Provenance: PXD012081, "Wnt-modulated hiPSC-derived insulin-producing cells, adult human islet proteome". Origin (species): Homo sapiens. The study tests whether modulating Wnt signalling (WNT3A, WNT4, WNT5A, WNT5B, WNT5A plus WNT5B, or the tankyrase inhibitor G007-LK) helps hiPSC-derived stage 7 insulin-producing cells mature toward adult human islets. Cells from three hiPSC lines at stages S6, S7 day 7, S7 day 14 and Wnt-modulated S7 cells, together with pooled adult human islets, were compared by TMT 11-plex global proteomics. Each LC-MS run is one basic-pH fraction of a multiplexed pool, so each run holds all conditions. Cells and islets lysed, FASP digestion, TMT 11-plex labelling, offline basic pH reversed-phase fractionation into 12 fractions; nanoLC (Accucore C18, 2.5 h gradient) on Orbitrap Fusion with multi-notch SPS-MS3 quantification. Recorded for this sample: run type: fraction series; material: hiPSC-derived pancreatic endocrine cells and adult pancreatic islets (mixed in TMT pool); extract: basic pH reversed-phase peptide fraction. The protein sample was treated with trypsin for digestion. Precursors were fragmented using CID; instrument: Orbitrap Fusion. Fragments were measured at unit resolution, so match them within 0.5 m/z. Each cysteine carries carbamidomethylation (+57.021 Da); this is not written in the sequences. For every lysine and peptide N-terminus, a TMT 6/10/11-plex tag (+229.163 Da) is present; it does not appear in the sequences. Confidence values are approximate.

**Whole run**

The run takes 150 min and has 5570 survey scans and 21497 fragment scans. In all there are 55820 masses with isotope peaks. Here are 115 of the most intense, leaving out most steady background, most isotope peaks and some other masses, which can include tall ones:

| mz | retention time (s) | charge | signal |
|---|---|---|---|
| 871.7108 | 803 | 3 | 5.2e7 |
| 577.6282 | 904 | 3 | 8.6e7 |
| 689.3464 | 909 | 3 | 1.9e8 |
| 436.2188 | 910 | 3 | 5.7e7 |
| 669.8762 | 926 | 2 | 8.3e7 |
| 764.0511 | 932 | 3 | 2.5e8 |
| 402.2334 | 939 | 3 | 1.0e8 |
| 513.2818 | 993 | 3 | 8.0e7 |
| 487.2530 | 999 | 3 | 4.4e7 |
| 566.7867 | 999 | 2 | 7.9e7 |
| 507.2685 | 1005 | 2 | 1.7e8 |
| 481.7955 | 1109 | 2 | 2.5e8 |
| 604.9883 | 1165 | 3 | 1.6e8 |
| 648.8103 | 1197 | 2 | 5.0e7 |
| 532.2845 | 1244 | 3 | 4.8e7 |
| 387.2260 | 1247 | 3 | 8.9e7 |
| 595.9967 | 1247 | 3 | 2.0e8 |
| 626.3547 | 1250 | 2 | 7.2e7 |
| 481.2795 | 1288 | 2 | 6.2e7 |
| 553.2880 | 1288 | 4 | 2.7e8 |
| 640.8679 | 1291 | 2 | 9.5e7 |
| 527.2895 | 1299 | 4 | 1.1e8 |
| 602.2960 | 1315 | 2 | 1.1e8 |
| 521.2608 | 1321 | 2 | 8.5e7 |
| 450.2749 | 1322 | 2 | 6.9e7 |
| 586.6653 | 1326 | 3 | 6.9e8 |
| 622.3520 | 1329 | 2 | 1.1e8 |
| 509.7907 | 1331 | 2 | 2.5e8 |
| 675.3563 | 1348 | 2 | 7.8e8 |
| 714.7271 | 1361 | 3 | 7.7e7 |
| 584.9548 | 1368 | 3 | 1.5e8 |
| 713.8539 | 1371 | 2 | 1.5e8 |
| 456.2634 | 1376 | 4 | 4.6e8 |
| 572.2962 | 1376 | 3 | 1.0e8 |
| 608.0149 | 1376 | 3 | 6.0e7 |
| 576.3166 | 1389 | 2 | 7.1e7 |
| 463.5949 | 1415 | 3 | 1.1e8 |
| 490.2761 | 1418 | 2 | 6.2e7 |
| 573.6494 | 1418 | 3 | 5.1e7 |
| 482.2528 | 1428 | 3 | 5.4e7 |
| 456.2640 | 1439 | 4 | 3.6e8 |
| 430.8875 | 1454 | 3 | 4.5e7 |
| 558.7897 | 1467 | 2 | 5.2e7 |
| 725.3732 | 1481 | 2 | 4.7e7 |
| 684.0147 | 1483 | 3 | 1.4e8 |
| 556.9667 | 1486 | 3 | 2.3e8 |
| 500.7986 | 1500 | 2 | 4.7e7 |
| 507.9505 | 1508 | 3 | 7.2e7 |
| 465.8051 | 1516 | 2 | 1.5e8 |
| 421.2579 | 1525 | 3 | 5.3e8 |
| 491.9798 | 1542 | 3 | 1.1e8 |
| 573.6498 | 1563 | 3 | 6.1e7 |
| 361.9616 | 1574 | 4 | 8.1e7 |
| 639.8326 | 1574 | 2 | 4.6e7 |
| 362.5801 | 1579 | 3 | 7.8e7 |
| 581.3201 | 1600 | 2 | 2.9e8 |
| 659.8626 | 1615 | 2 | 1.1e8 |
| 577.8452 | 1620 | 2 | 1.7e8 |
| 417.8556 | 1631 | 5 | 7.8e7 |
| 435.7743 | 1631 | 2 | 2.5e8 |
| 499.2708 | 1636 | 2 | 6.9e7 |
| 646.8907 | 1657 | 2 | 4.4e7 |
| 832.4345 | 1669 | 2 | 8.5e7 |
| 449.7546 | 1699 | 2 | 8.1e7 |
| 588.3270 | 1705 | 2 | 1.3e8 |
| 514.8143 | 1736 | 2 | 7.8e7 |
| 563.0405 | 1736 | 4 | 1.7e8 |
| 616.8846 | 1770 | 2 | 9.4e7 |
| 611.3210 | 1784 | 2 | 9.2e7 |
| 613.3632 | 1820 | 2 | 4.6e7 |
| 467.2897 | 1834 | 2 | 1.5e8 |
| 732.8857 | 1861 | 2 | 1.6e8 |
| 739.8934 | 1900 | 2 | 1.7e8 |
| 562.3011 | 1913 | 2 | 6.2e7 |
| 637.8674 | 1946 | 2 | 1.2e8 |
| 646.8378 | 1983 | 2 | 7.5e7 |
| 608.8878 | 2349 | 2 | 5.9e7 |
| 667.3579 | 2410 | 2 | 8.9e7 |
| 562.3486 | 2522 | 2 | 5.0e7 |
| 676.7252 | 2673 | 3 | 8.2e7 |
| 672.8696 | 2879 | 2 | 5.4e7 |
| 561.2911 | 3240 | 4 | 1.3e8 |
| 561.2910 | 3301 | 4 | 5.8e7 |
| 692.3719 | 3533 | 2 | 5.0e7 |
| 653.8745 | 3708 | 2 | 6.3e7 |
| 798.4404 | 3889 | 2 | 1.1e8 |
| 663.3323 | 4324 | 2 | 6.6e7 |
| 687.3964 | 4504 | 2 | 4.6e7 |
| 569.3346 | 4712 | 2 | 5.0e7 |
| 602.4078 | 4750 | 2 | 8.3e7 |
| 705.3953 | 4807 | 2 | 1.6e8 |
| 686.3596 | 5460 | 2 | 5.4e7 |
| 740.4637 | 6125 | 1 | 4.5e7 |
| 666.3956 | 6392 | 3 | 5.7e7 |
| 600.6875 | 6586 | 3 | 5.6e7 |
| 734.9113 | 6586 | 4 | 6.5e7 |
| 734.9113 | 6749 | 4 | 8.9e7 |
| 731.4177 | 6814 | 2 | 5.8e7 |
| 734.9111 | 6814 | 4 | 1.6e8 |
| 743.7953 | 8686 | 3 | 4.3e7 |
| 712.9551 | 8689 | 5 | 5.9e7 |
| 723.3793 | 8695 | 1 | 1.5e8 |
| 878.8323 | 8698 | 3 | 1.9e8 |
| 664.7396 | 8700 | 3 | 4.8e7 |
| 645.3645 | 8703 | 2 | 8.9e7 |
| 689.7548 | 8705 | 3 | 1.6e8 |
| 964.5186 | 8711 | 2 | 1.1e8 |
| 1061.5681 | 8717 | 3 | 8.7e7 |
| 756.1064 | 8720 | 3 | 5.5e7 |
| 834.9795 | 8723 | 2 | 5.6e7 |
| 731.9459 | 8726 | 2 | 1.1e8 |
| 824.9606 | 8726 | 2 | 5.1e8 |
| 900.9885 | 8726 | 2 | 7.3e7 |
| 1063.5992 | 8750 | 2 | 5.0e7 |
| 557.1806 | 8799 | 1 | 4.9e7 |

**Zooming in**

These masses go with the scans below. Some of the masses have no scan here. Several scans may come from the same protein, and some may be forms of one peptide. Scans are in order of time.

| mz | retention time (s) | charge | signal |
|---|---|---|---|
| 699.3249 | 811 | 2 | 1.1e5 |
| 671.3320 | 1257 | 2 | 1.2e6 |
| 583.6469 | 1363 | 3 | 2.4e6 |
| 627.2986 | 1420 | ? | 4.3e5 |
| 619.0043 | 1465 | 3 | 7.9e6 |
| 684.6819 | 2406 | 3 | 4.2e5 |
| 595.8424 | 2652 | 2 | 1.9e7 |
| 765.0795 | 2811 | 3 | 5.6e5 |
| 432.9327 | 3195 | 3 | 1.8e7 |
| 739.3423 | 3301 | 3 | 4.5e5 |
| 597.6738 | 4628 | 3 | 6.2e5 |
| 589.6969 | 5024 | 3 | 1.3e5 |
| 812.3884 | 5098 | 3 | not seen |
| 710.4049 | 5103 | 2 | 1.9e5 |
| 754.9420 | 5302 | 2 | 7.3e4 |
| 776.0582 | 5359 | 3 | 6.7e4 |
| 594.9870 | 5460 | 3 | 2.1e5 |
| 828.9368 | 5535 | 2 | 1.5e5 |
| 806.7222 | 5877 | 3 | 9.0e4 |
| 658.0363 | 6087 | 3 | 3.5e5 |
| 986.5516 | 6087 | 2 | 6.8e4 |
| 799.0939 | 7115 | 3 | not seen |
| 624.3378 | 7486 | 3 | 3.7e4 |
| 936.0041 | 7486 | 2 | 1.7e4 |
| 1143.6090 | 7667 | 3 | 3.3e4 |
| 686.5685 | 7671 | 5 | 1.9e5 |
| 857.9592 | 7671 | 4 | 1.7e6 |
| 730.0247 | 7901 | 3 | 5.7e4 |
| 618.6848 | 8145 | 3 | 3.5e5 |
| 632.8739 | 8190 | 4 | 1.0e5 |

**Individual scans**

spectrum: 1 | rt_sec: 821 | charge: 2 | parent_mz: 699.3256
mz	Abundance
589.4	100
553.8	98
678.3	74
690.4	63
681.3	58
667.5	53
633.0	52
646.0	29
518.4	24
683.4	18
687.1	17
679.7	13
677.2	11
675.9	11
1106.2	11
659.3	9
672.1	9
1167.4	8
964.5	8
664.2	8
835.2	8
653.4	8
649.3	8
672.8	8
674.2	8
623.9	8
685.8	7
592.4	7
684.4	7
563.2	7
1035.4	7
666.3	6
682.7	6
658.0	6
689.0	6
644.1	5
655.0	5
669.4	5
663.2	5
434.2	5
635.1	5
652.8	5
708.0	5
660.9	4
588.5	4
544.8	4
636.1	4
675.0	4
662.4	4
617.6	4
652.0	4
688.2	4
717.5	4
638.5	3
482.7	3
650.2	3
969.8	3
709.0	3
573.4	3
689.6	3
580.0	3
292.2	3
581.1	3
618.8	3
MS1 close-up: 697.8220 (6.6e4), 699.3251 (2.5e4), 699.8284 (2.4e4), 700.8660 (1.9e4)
Candidates, best first: {"SQM(ox)SGVEAAASD": "90%"}
Annotation:
y3	292.2
y5	434.2
y6	563.2
b3	592.4
parent-H2O++	690.4
b6	835.2
b7	964.5
b8	1035.4

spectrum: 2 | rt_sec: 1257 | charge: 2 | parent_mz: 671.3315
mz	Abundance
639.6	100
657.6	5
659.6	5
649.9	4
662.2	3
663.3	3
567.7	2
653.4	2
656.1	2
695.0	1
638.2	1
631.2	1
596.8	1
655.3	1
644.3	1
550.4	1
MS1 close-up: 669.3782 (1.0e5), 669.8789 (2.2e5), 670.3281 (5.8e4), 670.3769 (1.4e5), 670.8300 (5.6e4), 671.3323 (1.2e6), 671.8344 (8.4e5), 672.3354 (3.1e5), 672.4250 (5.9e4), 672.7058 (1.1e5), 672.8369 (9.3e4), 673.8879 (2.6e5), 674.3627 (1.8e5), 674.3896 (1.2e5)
Candidates, best first: {"AGM(ox)YQGQWR": "60%"}
Annotation:
parent-H2O++	662.2

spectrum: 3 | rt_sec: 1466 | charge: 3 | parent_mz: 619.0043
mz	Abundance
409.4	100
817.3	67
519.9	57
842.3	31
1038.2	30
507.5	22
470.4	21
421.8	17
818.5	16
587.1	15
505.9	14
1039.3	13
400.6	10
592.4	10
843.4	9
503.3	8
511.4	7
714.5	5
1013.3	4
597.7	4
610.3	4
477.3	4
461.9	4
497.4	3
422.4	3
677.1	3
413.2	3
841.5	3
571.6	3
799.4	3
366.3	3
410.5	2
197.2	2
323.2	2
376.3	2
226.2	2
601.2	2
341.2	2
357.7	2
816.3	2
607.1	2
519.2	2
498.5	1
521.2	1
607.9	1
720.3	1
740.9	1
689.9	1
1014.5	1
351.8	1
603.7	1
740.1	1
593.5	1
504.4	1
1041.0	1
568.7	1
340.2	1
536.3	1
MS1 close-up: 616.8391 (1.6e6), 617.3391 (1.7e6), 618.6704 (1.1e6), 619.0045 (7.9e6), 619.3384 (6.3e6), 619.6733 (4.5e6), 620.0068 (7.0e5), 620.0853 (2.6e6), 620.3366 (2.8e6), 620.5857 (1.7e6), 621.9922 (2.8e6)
Candidates, best first: {"TGDPNQPVPQDTK": "99%"}
Annotation:
y1	376.3
y5++	409.4
b6++	421.8
b7++	470.4
y2	477.3
b3	503.3
b3 M+1	504.4
y7++	507.5
b8++	519.9
y3	592.4
y3 M+1	593.5
y10++	677.1
y5-H2O	799.4
y5	817.3
y5 M+1	818.5
b6	842.3
b6 M+1	843.4
y7	1013.3
y7 M+1	1014.5
b8	1038.2
b8 M+1	1039.3

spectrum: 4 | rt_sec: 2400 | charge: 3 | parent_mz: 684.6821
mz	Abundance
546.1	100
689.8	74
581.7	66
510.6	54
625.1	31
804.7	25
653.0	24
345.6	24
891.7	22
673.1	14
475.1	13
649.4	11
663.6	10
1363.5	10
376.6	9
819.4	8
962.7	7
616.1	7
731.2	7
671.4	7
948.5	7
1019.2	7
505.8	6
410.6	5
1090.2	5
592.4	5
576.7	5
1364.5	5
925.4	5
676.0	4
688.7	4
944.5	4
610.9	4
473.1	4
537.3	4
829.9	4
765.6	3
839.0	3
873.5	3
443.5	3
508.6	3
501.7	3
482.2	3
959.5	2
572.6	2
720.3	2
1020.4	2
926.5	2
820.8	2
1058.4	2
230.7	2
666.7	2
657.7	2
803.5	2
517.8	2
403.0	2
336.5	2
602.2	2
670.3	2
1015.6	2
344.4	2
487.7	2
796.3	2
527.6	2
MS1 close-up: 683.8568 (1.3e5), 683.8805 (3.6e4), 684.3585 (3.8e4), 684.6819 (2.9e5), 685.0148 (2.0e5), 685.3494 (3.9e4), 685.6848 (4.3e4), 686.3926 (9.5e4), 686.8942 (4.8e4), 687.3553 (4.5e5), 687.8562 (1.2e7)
Candidates, best first: {"SQMSGVEAAASDPSEK": "99%"}
Annotation:
y4++	345.6
y1	376.6
y5++	403.0
b7++	475.1
b8++	510.6
y8++	517.8
b9++	546.1
b10-H2O++	572.6
b3	576.7
b10++	581.7
y3	592.4
b11-H2O++	616.1
b11++	625.1
b4	663.6
y4	689.8
b14-H2O++	765.6
y5 or y14++	804.7
b6	819.4
b15++	839.0
y6	891.7
b7	948.5
y7	962.7

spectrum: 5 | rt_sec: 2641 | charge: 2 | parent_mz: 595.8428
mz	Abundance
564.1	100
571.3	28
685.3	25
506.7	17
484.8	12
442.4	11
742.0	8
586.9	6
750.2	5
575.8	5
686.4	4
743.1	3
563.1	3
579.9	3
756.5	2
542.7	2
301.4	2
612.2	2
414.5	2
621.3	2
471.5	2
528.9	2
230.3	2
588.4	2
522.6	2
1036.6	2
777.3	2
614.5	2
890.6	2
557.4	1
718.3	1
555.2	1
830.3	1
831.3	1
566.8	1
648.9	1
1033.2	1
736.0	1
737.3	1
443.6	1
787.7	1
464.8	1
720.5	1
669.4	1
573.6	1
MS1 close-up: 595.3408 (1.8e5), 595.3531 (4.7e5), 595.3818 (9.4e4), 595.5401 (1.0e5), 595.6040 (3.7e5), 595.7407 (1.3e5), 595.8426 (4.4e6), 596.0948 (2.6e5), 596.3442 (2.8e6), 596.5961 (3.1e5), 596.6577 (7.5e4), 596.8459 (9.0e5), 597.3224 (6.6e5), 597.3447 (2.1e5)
Candidates, best first: {"ALGVN(deam)AM(ox)LR": "98%"}
Annotation:
b1	301.4
b2	414.5
y4	506.7
parent-H2O++	586.9
b5	685.3
b5 M+1	686.4
b6	756.5

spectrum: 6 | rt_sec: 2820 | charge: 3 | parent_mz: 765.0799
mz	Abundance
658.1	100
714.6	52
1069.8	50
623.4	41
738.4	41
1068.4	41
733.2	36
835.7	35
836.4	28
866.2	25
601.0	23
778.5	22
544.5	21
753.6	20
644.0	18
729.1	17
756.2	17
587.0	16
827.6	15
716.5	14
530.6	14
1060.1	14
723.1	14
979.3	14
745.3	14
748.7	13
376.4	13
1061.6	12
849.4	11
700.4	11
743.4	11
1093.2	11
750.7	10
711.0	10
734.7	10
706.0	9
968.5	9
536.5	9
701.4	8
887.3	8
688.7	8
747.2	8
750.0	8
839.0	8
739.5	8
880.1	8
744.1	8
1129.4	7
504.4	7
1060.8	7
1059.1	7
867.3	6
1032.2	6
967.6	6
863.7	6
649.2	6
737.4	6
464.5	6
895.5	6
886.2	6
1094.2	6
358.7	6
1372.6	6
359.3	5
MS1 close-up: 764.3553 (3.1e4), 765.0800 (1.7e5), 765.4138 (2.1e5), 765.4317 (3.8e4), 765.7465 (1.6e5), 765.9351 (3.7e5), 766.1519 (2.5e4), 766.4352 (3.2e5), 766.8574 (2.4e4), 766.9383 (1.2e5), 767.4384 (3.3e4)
Candidates, best first: {"EKPNCLNLQDSCK": "99%"}
Annotation:
b2++	358.7
y1	376.4
b4++	464.5
y2	536.5
b5++	544.5
b6++	601.0
y3	623.4
b7++	658.1
b8++	714.6
b2	716.5
y4	738.4
y4 M+1	739.5
b9++	778.5
b10++	835.7
y5-NH3	849.4
y5	866.2
y5 M+1	867.3
y12++	968.5

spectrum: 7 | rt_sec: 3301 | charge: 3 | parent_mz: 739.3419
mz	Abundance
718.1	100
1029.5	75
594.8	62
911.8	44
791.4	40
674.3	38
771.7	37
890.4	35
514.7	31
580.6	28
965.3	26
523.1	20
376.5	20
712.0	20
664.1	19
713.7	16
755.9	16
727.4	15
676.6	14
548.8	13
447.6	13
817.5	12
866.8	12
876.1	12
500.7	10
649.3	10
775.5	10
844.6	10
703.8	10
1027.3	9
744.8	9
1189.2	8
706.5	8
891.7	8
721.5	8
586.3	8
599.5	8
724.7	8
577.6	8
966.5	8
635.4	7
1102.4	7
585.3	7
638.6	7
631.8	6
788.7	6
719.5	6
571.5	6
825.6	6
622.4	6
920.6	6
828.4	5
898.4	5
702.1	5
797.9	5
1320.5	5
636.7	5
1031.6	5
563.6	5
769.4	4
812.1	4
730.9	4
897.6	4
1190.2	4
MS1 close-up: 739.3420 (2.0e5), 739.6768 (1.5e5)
Candidates, best first: {"TVFVVDHCPYM(ox)AESCR": "98%"}
Annotation:
y12+++ or b7++	514.7
b3	577.6
b8++	594.8
y5	622.4
y10++	664.1
b4	676.6
y11++	721.5
b10++	724.7
y6	769.4
b5	775.5
b11++	797.9
b6	890.4
y8	1029.5

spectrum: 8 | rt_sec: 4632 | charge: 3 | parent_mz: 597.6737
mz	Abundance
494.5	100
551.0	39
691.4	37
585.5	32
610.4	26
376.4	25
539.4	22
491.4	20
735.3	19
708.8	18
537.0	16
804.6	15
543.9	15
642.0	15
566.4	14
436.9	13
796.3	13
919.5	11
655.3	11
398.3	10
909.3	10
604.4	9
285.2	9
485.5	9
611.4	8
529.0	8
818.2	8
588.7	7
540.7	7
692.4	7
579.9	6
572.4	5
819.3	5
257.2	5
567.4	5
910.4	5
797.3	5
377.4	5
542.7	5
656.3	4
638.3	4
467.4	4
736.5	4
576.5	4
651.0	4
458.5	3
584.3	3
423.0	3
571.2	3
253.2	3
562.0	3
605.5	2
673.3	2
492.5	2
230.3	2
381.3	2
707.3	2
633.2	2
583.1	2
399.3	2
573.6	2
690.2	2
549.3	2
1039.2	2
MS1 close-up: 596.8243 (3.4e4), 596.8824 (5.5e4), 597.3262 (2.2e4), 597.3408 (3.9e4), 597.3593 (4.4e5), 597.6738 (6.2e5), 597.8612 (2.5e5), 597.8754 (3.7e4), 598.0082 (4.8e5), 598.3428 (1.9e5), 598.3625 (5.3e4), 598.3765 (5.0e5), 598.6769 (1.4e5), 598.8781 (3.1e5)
Candidates, best first: {"GLTAYHDISLDK": "99%"}
Annotation:
y1	376.4
y1 M+1	377.4
b6++	436.9
y2	491.4
y2 M+1	492.5
b7++	494.5
y7++	529.0
b8++	551.0
b4	572.4
b9-H2O++	585.5
y3	604.4
y3 M+1	605.5
y8++	610.4
b10-H2O++	642.0
b10++	651.0
y4-H2O	673.3
y4	691.4
y4 M+1	692.4
b11++	708.8
b5	735.3
b5 M+1	736.5
y5	804.6
y6	919.5

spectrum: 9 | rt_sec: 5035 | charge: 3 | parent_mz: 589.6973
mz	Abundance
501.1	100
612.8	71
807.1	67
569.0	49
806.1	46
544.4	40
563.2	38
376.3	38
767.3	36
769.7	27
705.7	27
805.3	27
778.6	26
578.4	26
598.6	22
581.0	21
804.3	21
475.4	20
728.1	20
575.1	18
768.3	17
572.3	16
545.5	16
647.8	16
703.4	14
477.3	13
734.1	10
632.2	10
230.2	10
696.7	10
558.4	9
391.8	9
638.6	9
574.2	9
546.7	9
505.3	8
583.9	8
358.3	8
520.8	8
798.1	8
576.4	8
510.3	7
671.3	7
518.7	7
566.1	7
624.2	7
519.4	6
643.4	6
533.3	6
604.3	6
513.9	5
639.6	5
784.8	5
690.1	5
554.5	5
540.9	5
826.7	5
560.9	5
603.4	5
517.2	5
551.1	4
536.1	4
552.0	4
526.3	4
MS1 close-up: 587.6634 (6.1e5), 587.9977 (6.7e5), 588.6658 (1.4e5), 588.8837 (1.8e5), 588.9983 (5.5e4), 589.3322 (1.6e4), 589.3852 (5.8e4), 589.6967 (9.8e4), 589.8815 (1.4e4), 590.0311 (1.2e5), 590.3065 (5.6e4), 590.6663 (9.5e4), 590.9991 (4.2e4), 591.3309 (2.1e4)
Candidates, best first: {"QFFDKVPAK": "99%"}
Annotation:
y1	376.3
a2	477.3
y5++	501.1
b2	505.3
y3-H2O	526.3
y3	544.4
y3 M+1	545.5
y6++	558.4
b5++	563.2
b6++	612.8
y7++	632.2
y4	643.4
b8++ or y8-H2O++	696.7
y8++	705.7
b4	767.3
b4 M+1	768.3

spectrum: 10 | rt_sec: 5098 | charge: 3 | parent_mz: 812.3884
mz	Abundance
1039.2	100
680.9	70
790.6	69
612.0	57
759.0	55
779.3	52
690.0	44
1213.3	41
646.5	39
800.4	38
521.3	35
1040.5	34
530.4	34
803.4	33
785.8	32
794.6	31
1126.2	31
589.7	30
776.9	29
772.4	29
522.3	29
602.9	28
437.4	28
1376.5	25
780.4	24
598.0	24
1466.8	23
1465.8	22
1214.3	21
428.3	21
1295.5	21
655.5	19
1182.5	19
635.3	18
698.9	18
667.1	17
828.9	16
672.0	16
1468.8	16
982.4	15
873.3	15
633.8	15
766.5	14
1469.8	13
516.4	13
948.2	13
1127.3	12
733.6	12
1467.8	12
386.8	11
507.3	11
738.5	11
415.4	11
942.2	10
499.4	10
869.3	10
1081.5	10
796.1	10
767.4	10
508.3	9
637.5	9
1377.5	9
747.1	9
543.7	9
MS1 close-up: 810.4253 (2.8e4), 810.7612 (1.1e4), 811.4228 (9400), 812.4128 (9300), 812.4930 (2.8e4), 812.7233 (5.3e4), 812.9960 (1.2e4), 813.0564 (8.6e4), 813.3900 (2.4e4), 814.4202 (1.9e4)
Candidates, best first: {"YEIHTWYSSPYPQEYSR": "99%"}
Annotation:
b4++	386.8
b5++	437.4
b6++	530.4
b7++	612.0
b3	635.3
b8-H2O++	646.5
b8++	655.5
b9-H2O++	690.0
b9++	698.9
b10-H2O++	738.5
b10++	747.1
b4	772.4
y6	779.3
y6 M+1	780.4
b11++	828.9
b5	873.3
y7	942.2
y8	1039.2
y9	1126.2
y9 M+1	1127.3
y10	1213.3
y10 M+1	1214.3
y11	1376.5
y11 M+1	1377.5

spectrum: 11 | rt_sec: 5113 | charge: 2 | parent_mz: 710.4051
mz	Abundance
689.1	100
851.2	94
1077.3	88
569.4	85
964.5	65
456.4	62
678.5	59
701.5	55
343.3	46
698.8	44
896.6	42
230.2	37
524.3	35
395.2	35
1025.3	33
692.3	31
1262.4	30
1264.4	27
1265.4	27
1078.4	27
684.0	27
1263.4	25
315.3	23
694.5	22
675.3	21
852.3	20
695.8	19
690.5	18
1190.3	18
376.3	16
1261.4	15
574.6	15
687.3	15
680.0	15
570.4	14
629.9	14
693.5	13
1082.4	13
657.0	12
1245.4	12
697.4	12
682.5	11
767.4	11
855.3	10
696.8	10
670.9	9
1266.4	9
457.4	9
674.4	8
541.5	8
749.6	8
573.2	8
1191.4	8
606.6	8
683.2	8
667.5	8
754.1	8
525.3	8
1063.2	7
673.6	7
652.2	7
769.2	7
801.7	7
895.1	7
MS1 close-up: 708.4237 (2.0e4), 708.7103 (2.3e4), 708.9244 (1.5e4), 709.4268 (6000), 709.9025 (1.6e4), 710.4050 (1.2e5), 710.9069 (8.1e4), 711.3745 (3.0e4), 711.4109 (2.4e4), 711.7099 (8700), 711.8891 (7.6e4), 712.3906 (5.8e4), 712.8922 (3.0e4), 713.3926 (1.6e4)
Candidates, best first: {"IILPTEEGYR": "99%"}
Annotation:
a1	315.3
b1	343.3
y3	395.2
b2	456.4
b2 M+1	457.4
y4	524.3
y4 M+1	525.3
a3	541.5
b3	569.4
b3 M+1	570.4
parent-H2O++	701.5
b5-H2O	749.6
y7	851.2
y7 M+1	852.3
b6	896.6
y8	964.5

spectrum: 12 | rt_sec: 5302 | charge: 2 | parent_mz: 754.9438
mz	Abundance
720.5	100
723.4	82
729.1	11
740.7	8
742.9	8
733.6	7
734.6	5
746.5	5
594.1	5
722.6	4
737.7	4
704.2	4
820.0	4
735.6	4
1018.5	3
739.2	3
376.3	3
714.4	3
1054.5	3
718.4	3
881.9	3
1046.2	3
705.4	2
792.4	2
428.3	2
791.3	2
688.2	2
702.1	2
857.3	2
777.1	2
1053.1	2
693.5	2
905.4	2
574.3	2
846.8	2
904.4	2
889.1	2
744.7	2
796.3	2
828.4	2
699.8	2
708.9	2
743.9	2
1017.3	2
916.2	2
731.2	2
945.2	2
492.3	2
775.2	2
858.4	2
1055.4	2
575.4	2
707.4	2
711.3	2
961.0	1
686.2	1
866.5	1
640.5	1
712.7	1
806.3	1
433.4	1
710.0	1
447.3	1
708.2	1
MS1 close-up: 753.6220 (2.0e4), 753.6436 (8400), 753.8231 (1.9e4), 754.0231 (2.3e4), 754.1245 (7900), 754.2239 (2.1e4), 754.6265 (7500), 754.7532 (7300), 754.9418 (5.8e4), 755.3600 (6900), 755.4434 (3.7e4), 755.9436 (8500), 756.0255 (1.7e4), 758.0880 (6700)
Candidates, best first: {"M(ox)DIISGTLGK": "90%"}
Annotation:
y1	376.3
b4	718.4
y6	791.3

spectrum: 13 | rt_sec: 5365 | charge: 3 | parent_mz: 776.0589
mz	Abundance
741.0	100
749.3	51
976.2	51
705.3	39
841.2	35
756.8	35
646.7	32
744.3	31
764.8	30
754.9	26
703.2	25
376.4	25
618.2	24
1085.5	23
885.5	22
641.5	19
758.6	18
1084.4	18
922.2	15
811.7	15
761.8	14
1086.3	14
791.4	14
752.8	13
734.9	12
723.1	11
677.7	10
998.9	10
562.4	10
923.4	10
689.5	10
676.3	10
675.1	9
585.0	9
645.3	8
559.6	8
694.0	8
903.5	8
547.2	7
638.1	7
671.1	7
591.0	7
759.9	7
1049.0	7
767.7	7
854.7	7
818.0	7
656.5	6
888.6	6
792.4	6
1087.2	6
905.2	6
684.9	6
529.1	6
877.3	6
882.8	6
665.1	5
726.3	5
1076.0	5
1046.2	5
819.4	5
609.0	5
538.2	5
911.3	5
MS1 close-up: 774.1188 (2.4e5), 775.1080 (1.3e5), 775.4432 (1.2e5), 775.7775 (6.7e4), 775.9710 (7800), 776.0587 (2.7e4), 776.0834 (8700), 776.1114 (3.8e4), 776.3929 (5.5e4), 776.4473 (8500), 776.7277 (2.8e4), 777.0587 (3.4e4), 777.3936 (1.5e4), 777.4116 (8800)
Candidates, best first: {"VQQATSENM(ox)GLMDNWK": "90%"}
Annotation:
y1	376.4
y2	562.4
b9++	618.2
b10++	646.7
b4	656.5
y3	676.3
y9++	677.7
b11++	703.2
y4	791.4
y4 M+1	792.4
b14++	882.8
y5	922.2
b15++	976.2

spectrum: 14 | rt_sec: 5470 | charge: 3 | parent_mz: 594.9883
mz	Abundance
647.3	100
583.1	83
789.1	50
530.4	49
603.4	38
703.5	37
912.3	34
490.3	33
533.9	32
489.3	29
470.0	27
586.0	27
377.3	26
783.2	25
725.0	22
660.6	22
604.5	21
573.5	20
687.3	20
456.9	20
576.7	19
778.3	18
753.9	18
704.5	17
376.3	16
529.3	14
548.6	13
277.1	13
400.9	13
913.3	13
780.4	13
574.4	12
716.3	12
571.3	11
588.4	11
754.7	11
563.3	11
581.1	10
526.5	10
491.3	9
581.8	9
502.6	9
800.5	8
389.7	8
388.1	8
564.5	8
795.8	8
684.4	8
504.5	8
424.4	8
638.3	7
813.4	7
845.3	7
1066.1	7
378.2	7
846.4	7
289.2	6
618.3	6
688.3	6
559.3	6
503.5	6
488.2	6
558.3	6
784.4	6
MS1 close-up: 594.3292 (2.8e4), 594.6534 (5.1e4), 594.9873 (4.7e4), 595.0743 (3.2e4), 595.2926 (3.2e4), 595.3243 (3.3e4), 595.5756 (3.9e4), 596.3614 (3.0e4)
Candidates, best first: {"AFDSQCQILLTTR as its M+1 isotope": "90%"}
Annotation:
y3	377.3
y3 M+1	378.2
b6++	470.0
y4	490.3
y4 M+1	491.3
b7++	533.9
b3	563.3
y5	603.4
b9++	647.3
b10++	703.5
b11++	753.9
b5	778.3

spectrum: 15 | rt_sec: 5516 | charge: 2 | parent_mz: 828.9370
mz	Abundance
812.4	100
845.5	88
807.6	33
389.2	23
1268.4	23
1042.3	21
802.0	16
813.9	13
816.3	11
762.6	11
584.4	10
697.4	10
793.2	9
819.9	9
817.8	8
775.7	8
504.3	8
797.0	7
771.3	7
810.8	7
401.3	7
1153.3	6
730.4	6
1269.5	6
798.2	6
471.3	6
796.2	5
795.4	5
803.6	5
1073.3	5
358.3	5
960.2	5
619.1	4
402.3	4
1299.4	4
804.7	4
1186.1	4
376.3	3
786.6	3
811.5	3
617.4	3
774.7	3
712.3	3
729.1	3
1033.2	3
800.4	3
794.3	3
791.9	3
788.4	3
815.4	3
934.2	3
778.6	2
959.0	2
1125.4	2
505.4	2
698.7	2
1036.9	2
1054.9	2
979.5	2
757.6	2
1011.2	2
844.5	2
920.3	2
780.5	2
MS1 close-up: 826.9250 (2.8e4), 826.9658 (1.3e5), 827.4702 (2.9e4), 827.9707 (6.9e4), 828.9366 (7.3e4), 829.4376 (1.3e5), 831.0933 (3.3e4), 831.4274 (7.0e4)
Candidates, best first: {"QLLIDPEDDVRD": "99%"}
Annotation:
b1	358.3
y3	389.2
b2	471.3
y4	504.3
y4 M+1	505.4
b3	584.4
y5	619.1
b4	697.4
y6-H2O	730.4
b11++	762.6
b5-NH3	795.4
b5	812.4
parent-H2O++	819.9
y7	845.5
y8	960.2
b9	1268.4
b9 M+1	1269.5

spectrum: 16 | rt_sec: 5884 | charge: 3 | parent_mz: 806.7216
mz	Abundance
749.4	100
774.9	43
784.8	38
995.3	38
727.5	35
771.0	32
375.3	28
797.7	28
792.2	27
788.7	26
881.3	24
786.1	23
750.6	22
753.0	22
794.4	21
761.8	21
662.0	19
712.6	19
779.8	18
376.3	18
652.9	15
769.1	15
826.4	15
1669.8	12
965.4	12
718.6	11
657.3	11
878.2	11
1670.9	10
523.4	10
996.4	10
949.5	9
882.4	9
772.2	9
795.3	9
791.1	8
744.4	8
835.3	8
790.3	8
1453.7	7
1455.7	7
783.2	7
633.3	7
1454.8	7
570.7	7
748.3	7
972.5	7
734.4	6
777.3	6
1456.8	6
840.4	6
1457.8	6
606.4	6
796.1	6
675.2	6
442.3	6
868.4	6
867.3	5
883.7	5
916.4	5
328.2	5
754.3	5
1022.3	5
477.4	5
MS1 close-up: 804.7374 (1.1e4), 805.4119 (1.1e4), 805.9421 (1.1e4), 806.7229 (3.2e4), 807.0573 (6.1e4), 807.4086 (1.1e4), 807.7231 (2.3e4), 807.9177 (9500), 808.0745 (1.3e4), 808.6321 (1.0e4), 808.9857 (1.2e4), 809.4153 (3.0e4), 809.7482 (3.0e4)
Candidates, best first: {"SQSTTFNPDDMSEPEFK": "99%"}
Annotation:
y4++	375.3
y2	523.4
y8++	606.4
b4	633.3
b10-H2O++	652.9
b10++	662.0
y10++	712.6
b11-H2O++	718.6
b11++	727.5
b5	734.4
y4	749.4
b12-H2O++	761.8
y11++	769.1
b12++	771.0
b13-H2O++	826.4
b13++	835.3
y5	878.2
b6	881.3
b6 M+1	882.4
b14++	883.7
y6	965.4
b7	995.3
b7 M+1	996.4
b11	1453.7
b11 M+1	1454.8
b13	1669.8
b13 M+1	1670.9

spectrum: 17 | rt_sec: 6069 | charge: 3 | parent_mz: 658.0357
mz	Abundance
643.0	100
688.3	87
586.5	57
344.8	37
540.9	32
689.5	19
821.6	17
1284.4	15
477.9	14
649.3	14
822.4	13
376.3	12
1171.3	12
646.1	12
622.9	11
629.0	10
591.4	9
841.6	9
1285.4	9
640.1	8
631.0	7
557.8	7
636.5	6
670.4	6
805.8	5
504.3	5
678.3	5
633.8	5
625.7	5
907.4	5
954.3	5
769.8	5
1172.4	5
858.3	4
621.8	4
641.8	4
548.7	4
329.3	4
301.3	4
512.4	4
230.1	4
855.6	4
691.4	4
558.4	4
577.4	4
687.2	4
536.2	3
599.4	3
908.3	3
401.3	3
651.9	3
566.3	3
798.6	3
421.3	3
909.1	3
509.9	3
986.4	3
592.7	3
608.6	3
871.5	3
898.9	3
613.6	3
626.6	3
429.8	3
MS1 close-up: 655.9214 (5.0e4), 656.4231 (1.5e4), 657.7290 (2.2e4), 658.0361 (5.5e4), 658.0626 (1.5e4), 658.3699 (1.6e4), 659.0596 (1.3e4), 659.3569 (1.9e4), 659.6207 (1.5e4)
Candidates, best first: {"AGPGSLELCGLPSQK": "99%"}
Annotation:
b1	301.3
y4++	344.8
y1	376.3
y5++	401.3
y6++	429.8
b8++	477.9
y2	504.3
y7++	509.9
b4	512.4
y8++	566.3
b10++	586.5
y3	591.4
b5	599.4
y9++	631.0
b11++	643.0
y4-H2O	670.4
y4	688.3
y4 M+1	689.5
b12++	691.4
b7 or y6-NH3	841.6
b10	1171.3
b10 M+1	1172.4
b11	1284.4
b11 M+1	1285.4

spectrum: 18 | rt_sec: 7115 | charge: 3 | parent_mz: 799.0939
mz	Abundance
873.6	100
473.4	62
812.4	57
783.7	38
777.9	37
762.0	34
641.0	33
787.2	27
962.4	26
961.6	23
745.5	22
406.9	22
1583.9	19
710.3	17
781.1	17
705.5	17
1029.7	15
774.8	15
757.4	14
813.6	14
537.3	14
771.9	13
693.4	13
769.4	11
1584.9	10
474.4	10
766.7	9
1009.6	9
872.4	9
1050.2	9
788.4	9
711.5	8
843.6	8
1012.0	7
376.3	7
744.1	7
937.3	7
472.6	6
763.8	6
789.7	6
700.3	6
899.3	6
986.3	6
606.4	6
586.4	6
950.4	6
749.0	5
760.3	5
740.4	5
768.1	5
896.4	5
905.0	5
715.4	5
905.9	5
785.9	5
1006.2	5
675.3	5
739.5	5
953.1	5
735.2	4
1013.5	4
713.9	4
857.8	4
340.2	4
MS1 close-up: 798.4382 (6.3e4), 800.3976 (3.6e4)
Candidates, best first: {"AM(ox)YVYPPNVESSPELPK": "99%"}
Annotation:
y1	376.3
y5++	406.9
y2	473.4
y2 M+1	474.4
y3	586.4
b9++	641.0
b10++	705.5
b4	710.3
b4 M+1	711.5
y4	715.4
b11++	749.0
y12++	762.0
b12-H2O++	783.7
y5	812.4
y5 M+1	813.6
y13++	843.6
b5	873.6
b15-H2O++	953.1
b15++	962.4
b12	1583.9
b12 M+1	1584.9

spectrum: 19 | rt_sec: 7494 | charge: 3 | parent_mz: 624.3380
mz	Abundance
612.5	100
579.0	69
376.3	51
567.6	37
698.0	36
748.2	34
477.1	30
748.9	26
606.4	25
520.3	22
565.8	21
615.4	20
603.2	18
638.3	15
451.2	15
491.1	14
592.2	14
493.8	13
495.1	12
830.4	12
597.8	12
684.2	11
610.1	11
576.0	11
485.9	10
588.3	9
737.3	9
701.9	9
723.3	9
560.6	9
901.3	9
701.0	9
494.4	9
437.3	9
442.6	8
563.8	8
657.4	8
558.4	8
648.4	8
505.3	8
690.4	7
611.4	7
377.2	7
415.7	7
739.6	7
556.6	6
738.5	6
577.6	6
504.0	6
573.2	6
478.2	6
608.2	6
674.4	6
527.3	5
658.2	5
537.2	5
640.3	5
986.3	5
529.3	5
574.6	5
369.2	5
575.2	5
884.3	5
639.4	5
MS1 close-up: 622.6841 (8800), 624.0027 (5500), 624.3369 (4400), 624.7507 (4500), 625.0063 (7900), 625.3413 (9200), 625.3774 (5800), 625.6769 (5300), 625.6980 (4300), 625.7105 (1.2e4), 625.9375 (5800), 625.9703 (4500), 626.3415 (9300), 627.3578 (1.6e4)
Candidates, best first: {"EDVSGIASCVFTK": "98%"}
Annotation:
y1	376.3
y1 M+1	377.2
b6++	415.7
b7++	451.2
y2	477.1
y2 M+1	478.2
y6++ or b8-H2O++	485.9
b8++	495.1
b9-H2O++	565.8
b3	573.2
y9++ or y3-H2O	606.4
b10-H2O++	615.4
b11++	698.0
y4	723.3
b12++	748.2
b6	830.4
b7	901.3

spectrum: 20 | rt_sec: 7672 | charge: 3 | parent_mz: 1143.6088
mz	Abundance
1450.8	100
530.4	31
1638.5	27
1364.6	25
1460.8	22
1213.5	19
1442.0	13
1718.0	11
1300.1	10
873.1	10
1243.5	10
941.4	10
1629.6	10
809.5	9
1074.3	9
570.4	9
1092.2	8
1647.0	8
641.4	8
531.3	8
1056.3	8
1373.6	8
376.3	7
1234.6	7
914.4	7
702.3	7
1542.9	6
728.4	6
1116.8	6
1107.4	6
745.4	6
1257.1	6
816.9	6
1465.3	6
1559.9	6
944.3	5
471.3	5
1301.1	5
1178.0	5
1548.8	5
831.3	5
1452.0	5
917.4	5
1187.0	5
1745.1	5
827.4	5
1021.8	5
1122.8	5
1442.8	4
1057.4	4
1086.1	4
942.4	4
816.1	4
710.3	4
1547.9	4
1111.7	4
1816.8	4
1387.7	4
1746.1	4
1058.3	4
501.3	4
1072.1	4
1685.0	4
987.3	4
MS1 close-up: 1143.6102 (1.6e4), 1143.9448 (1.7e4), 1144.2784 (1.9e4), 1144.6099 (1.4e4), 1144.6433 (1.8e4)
Candidates, best first: {"SLATWENENKIHCTQTLLEGDGPK": "99%"}
Annotation:
y1	376.3
b3	501.3
y3	530.4
y3 M+1	531.3
y5	702.3
y6	831.3
b11++	873.1
b6	917.4
b12++	941.4
b13++	1021.8
b14++	1072.1
b17++	1243.5
b18++	1300.1
b19++	1364.6
y11	1387.7
y13	1685.0
b11	1745.1
b11 M+1	1746.1

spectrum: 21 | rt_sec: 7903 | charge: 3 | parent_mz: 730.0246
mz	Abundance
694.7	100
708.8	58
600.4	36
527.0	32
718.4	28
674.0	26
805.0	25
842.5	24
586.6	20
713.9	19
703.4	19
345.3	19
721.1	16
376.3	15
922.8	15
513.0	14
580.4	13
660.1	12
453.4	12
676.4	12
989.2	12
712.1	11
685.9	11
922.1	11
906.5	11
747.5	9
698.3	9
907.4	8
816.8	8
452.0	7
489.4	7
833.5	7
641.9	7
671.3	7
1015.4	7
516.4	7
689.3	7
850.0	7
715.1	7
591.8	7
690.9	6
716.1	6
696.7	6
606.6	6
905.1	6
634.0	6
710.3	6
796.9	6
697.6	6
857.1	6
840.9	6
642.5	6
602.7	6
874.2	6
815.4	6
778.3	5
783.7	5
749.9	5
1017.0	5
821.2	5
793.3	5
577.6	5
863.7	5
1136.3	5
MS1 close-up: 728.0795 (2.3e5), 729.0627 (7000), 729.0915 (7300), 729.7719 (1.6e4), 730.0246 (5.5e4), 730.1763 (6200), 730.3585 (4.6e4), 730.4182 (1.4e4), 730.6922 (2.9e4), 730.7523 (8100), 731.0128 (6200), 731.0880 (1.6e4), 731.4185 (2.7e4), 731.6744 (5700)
Candidates, best first: {"DPPHN(deam)NFFFFDGM(ox)K": "55%", "DPPHNN(deam)FFFFDGM(ox)K": "45%"}
Same sequence; the site is what is uncertain.
Annotation (top candidate):
b1	345.3
y1	376.3
b6++	453.4
b7++	527.0
y3	580.4
b8++	600.4
y8++	642.5
b9++	674.0
b4	676.4
b10++	747.5
b11++	805.0
b12++	833.5
y5	842.5
y13++	922.8

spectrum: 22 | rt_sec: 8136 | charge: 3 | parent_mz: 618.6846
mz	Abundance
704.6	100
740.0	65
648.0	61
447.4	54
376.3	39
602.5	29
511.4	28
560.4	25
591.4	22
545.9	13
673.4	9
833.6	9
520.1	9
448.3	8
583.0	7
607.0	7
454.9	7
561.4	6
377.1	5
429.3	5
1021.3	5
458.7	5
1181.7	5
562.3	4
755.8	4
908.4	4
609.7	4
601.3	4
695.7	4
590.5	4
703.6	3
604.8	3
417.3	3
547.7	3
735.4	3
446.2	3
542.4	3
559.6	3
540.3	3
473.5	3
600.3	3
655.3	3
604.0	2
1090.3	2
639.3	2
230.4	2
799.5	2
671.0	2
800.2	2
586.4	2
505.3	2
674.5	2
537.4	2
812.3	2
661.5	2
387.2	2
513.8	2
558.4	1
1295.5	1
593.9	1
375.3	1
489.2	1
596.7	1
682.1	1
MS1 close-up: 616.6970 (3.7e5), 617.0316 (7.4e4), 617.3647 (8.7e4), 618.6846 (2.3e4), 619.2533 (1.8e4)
Candidates, best first: {"IYCQNLCLLAK": "99%"}
Annotation:
y1	376.3
y1 M+1	377.1
y5++	417.3
y2-H2O	429.3
y2	447.4
y2 M+1	448.3
b5++	454.9
b6++	511.4
y3-H2O	542.4
y3	560.4
y3 M+1	561.4
b7++	591.4
b8++	648.0
y4	673.4
y4 M+1	674.5
b9++	704.6
b10++	740.0
y5	833.6
b5	908.4
b7	1181.7

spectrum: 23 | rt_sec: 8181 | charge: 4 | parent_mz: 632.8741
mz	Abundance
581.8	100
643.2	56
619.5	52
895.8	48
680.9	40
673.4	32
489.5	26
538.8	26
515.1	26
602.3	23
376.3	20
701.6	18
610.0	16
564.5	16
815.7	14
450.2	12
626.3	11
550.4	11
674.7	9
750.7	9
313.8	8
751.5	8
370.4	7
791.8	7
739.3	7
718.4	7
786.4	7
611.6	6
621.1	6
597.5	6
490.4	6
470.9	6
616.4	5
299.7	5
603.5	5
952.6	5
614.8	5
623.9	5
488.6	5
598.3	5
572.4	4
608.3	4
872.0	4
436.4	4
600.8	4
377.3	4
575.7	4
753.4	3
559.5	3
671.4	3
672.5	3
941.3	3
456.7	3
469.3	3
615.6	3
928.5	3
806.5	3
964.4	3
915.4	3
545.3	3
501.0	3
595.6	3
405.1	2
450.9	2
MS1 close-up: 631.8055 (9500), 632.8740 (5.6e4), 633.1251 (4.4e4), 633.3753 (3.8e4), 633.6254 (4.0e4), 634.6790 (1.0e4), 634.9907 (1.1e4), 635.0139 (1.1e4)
Candidates, best first: {"ATSHICEVEKEIALLK": "99%"}
Annotation:
b4++	313.8
y1	376.3
y1 M+1	377.3
b6++	450.2
y2	489.5
y2 M+1	490.4
b7++	515.1
b10+++	538.8
b8++	564.5
b11+++	581.8
y3	602.3
y3 M+1	603.5
b4-H2O	608.3
b12+++	619.5
b4	626.3
b13+++	643.2
y4	673.4
y13+++ or b14+++	680.9
y8++	701.6
b5	739.3
y9++	750.7
y5	786.4
y10++	815.7
b11++	872.0
y11++	895.8
b12++	928.5

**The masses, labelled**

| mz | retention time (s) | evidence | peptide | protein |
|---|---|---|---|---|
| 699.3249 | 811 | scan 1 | SQM(ox)SGVEAAASD | FKBP15 |
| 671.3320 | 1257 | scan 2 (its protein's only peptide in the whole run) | AGM(ox)YQGQWR (uncertain) | ILRUN, if the peptide is right (rests on one peptide) |
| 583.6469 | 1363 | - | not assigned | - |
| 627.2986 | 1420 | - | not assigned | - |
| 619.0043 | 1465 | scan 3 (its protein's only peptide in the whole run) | TGDPNQPVPQDTK | NLGN1 (or a close relative) (rests on one peptide) |
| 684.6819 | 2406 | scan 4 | SQMSGVEAAASDPSEK | FKBP15 |
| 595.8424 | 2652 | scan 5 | ALGVN(deam)AM(ox)LR | CRABP1 |
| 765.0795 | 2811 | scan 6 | EKPNCLNLQDSCK | GFRA1 |
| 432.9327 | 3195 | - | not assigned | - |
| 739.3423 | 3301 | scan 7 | TVFVVDHCPYM(ox)AESCR | INTS13 |
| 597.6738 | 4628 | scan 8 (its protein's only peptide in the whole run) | GLTAYHDISLDK | ITM2C (rests on one peptide) |
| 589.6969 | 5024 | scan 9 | QFFDKVPAK | GFRA1 |
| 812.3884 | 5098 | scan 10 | YEIHTWYSSPYPQEYSR | KAT6A |
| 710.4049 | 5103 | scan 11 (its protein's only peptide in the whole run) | IILPTEEGYR | ZCCHC4 (rests on one peptide) |
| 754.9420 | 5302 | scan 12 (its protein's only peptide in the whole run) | M(ox)DIISGTLGK | ALAS1 (rests on one peptide) |
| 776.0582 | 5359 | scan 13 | VQQATSENM(ox)GLMDNWK | CLIP2 |
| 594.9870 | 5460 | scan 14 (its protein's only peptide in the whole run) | AFDSQCQILLTTR as its M+1 isotope | APAF1 (rests on one peptide) |
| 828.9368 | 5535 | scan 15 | QLLIDPEDDVRD | CDH2 (or a close relative) |
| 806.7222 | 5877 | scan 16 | SQSTTFNPDDMSEPEFK | PPFIBP1 |
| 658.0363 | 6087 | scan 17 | AGPGSLELCGLPSQK | RRP1B |
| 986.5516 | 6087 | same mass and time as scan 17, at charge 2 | AGPGSLELCGLPSQK | RRP1B |
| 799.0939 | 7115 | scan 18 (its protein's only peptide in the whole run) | AM(ox)YVYPPNVESSPELPK | PIK3CA (rests on one peptide) |
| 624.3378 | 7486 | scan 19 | EDVSGIASCVFTK | LLGL2 |
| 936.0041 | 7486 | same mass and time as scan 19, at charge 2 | EDVSGIASCVFTK | LLGL2 |
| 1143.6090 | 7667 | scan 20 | SLATWENENKIHCTQTLLEGDGPK | CRABP1 |
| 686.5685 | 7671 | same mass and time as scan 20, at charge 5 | SLATWENENKIHCTQTLLEGDGPK | CRABP1 |
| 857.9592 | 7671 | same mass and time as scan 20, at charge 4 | SLATWENENKIHCTQTLLEGDGPK | CRABP1 |
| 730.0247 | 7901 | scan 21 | DPPHN(deam)NFFFFDGM(ox)K (site uncertain) | SAE1 |
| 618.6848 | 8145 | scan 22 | IYCQNLCLLAK | KAT6A (or a close relative) |
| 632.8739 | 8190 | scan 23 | ATSHICEVEKEIALLK | CLIP2 |

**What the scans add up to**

- Scans 1 and 4: 2 peptides of FK506-binding protein 15 (FKBP15, Q5T1M5). These scans cover residues 871-886 of its 1219 residues.
- Scans 5 and 20: 2 peptides of Cellular retinoic acid-binding protein 1 (CRABP1, P29762). These scans cover residues 22-30 and 84-107 of its 137 residues.
- Scans 6 and 9: 2 peptides of GDNF family receptor alpha-1 (GFRA1, P56159). These scans cover residues 198-206 and 239-251 of its 465 residues.
- Scans 10 and 22: 2 peptides of Histone acetyltransferase KAT6A (KAT6A, Q92794). These scans cover residues 517-533 and 588-598 of its 2004 residues. 1 of the peptides could also come from a close relative.
- Scans 13 and 23: 2 peptides of CAP-Gly domain-containing linker protein 2 (CLIP2, Q9UDT6). These scans cover residues 385-400 and 599-614 of its 1046 residues.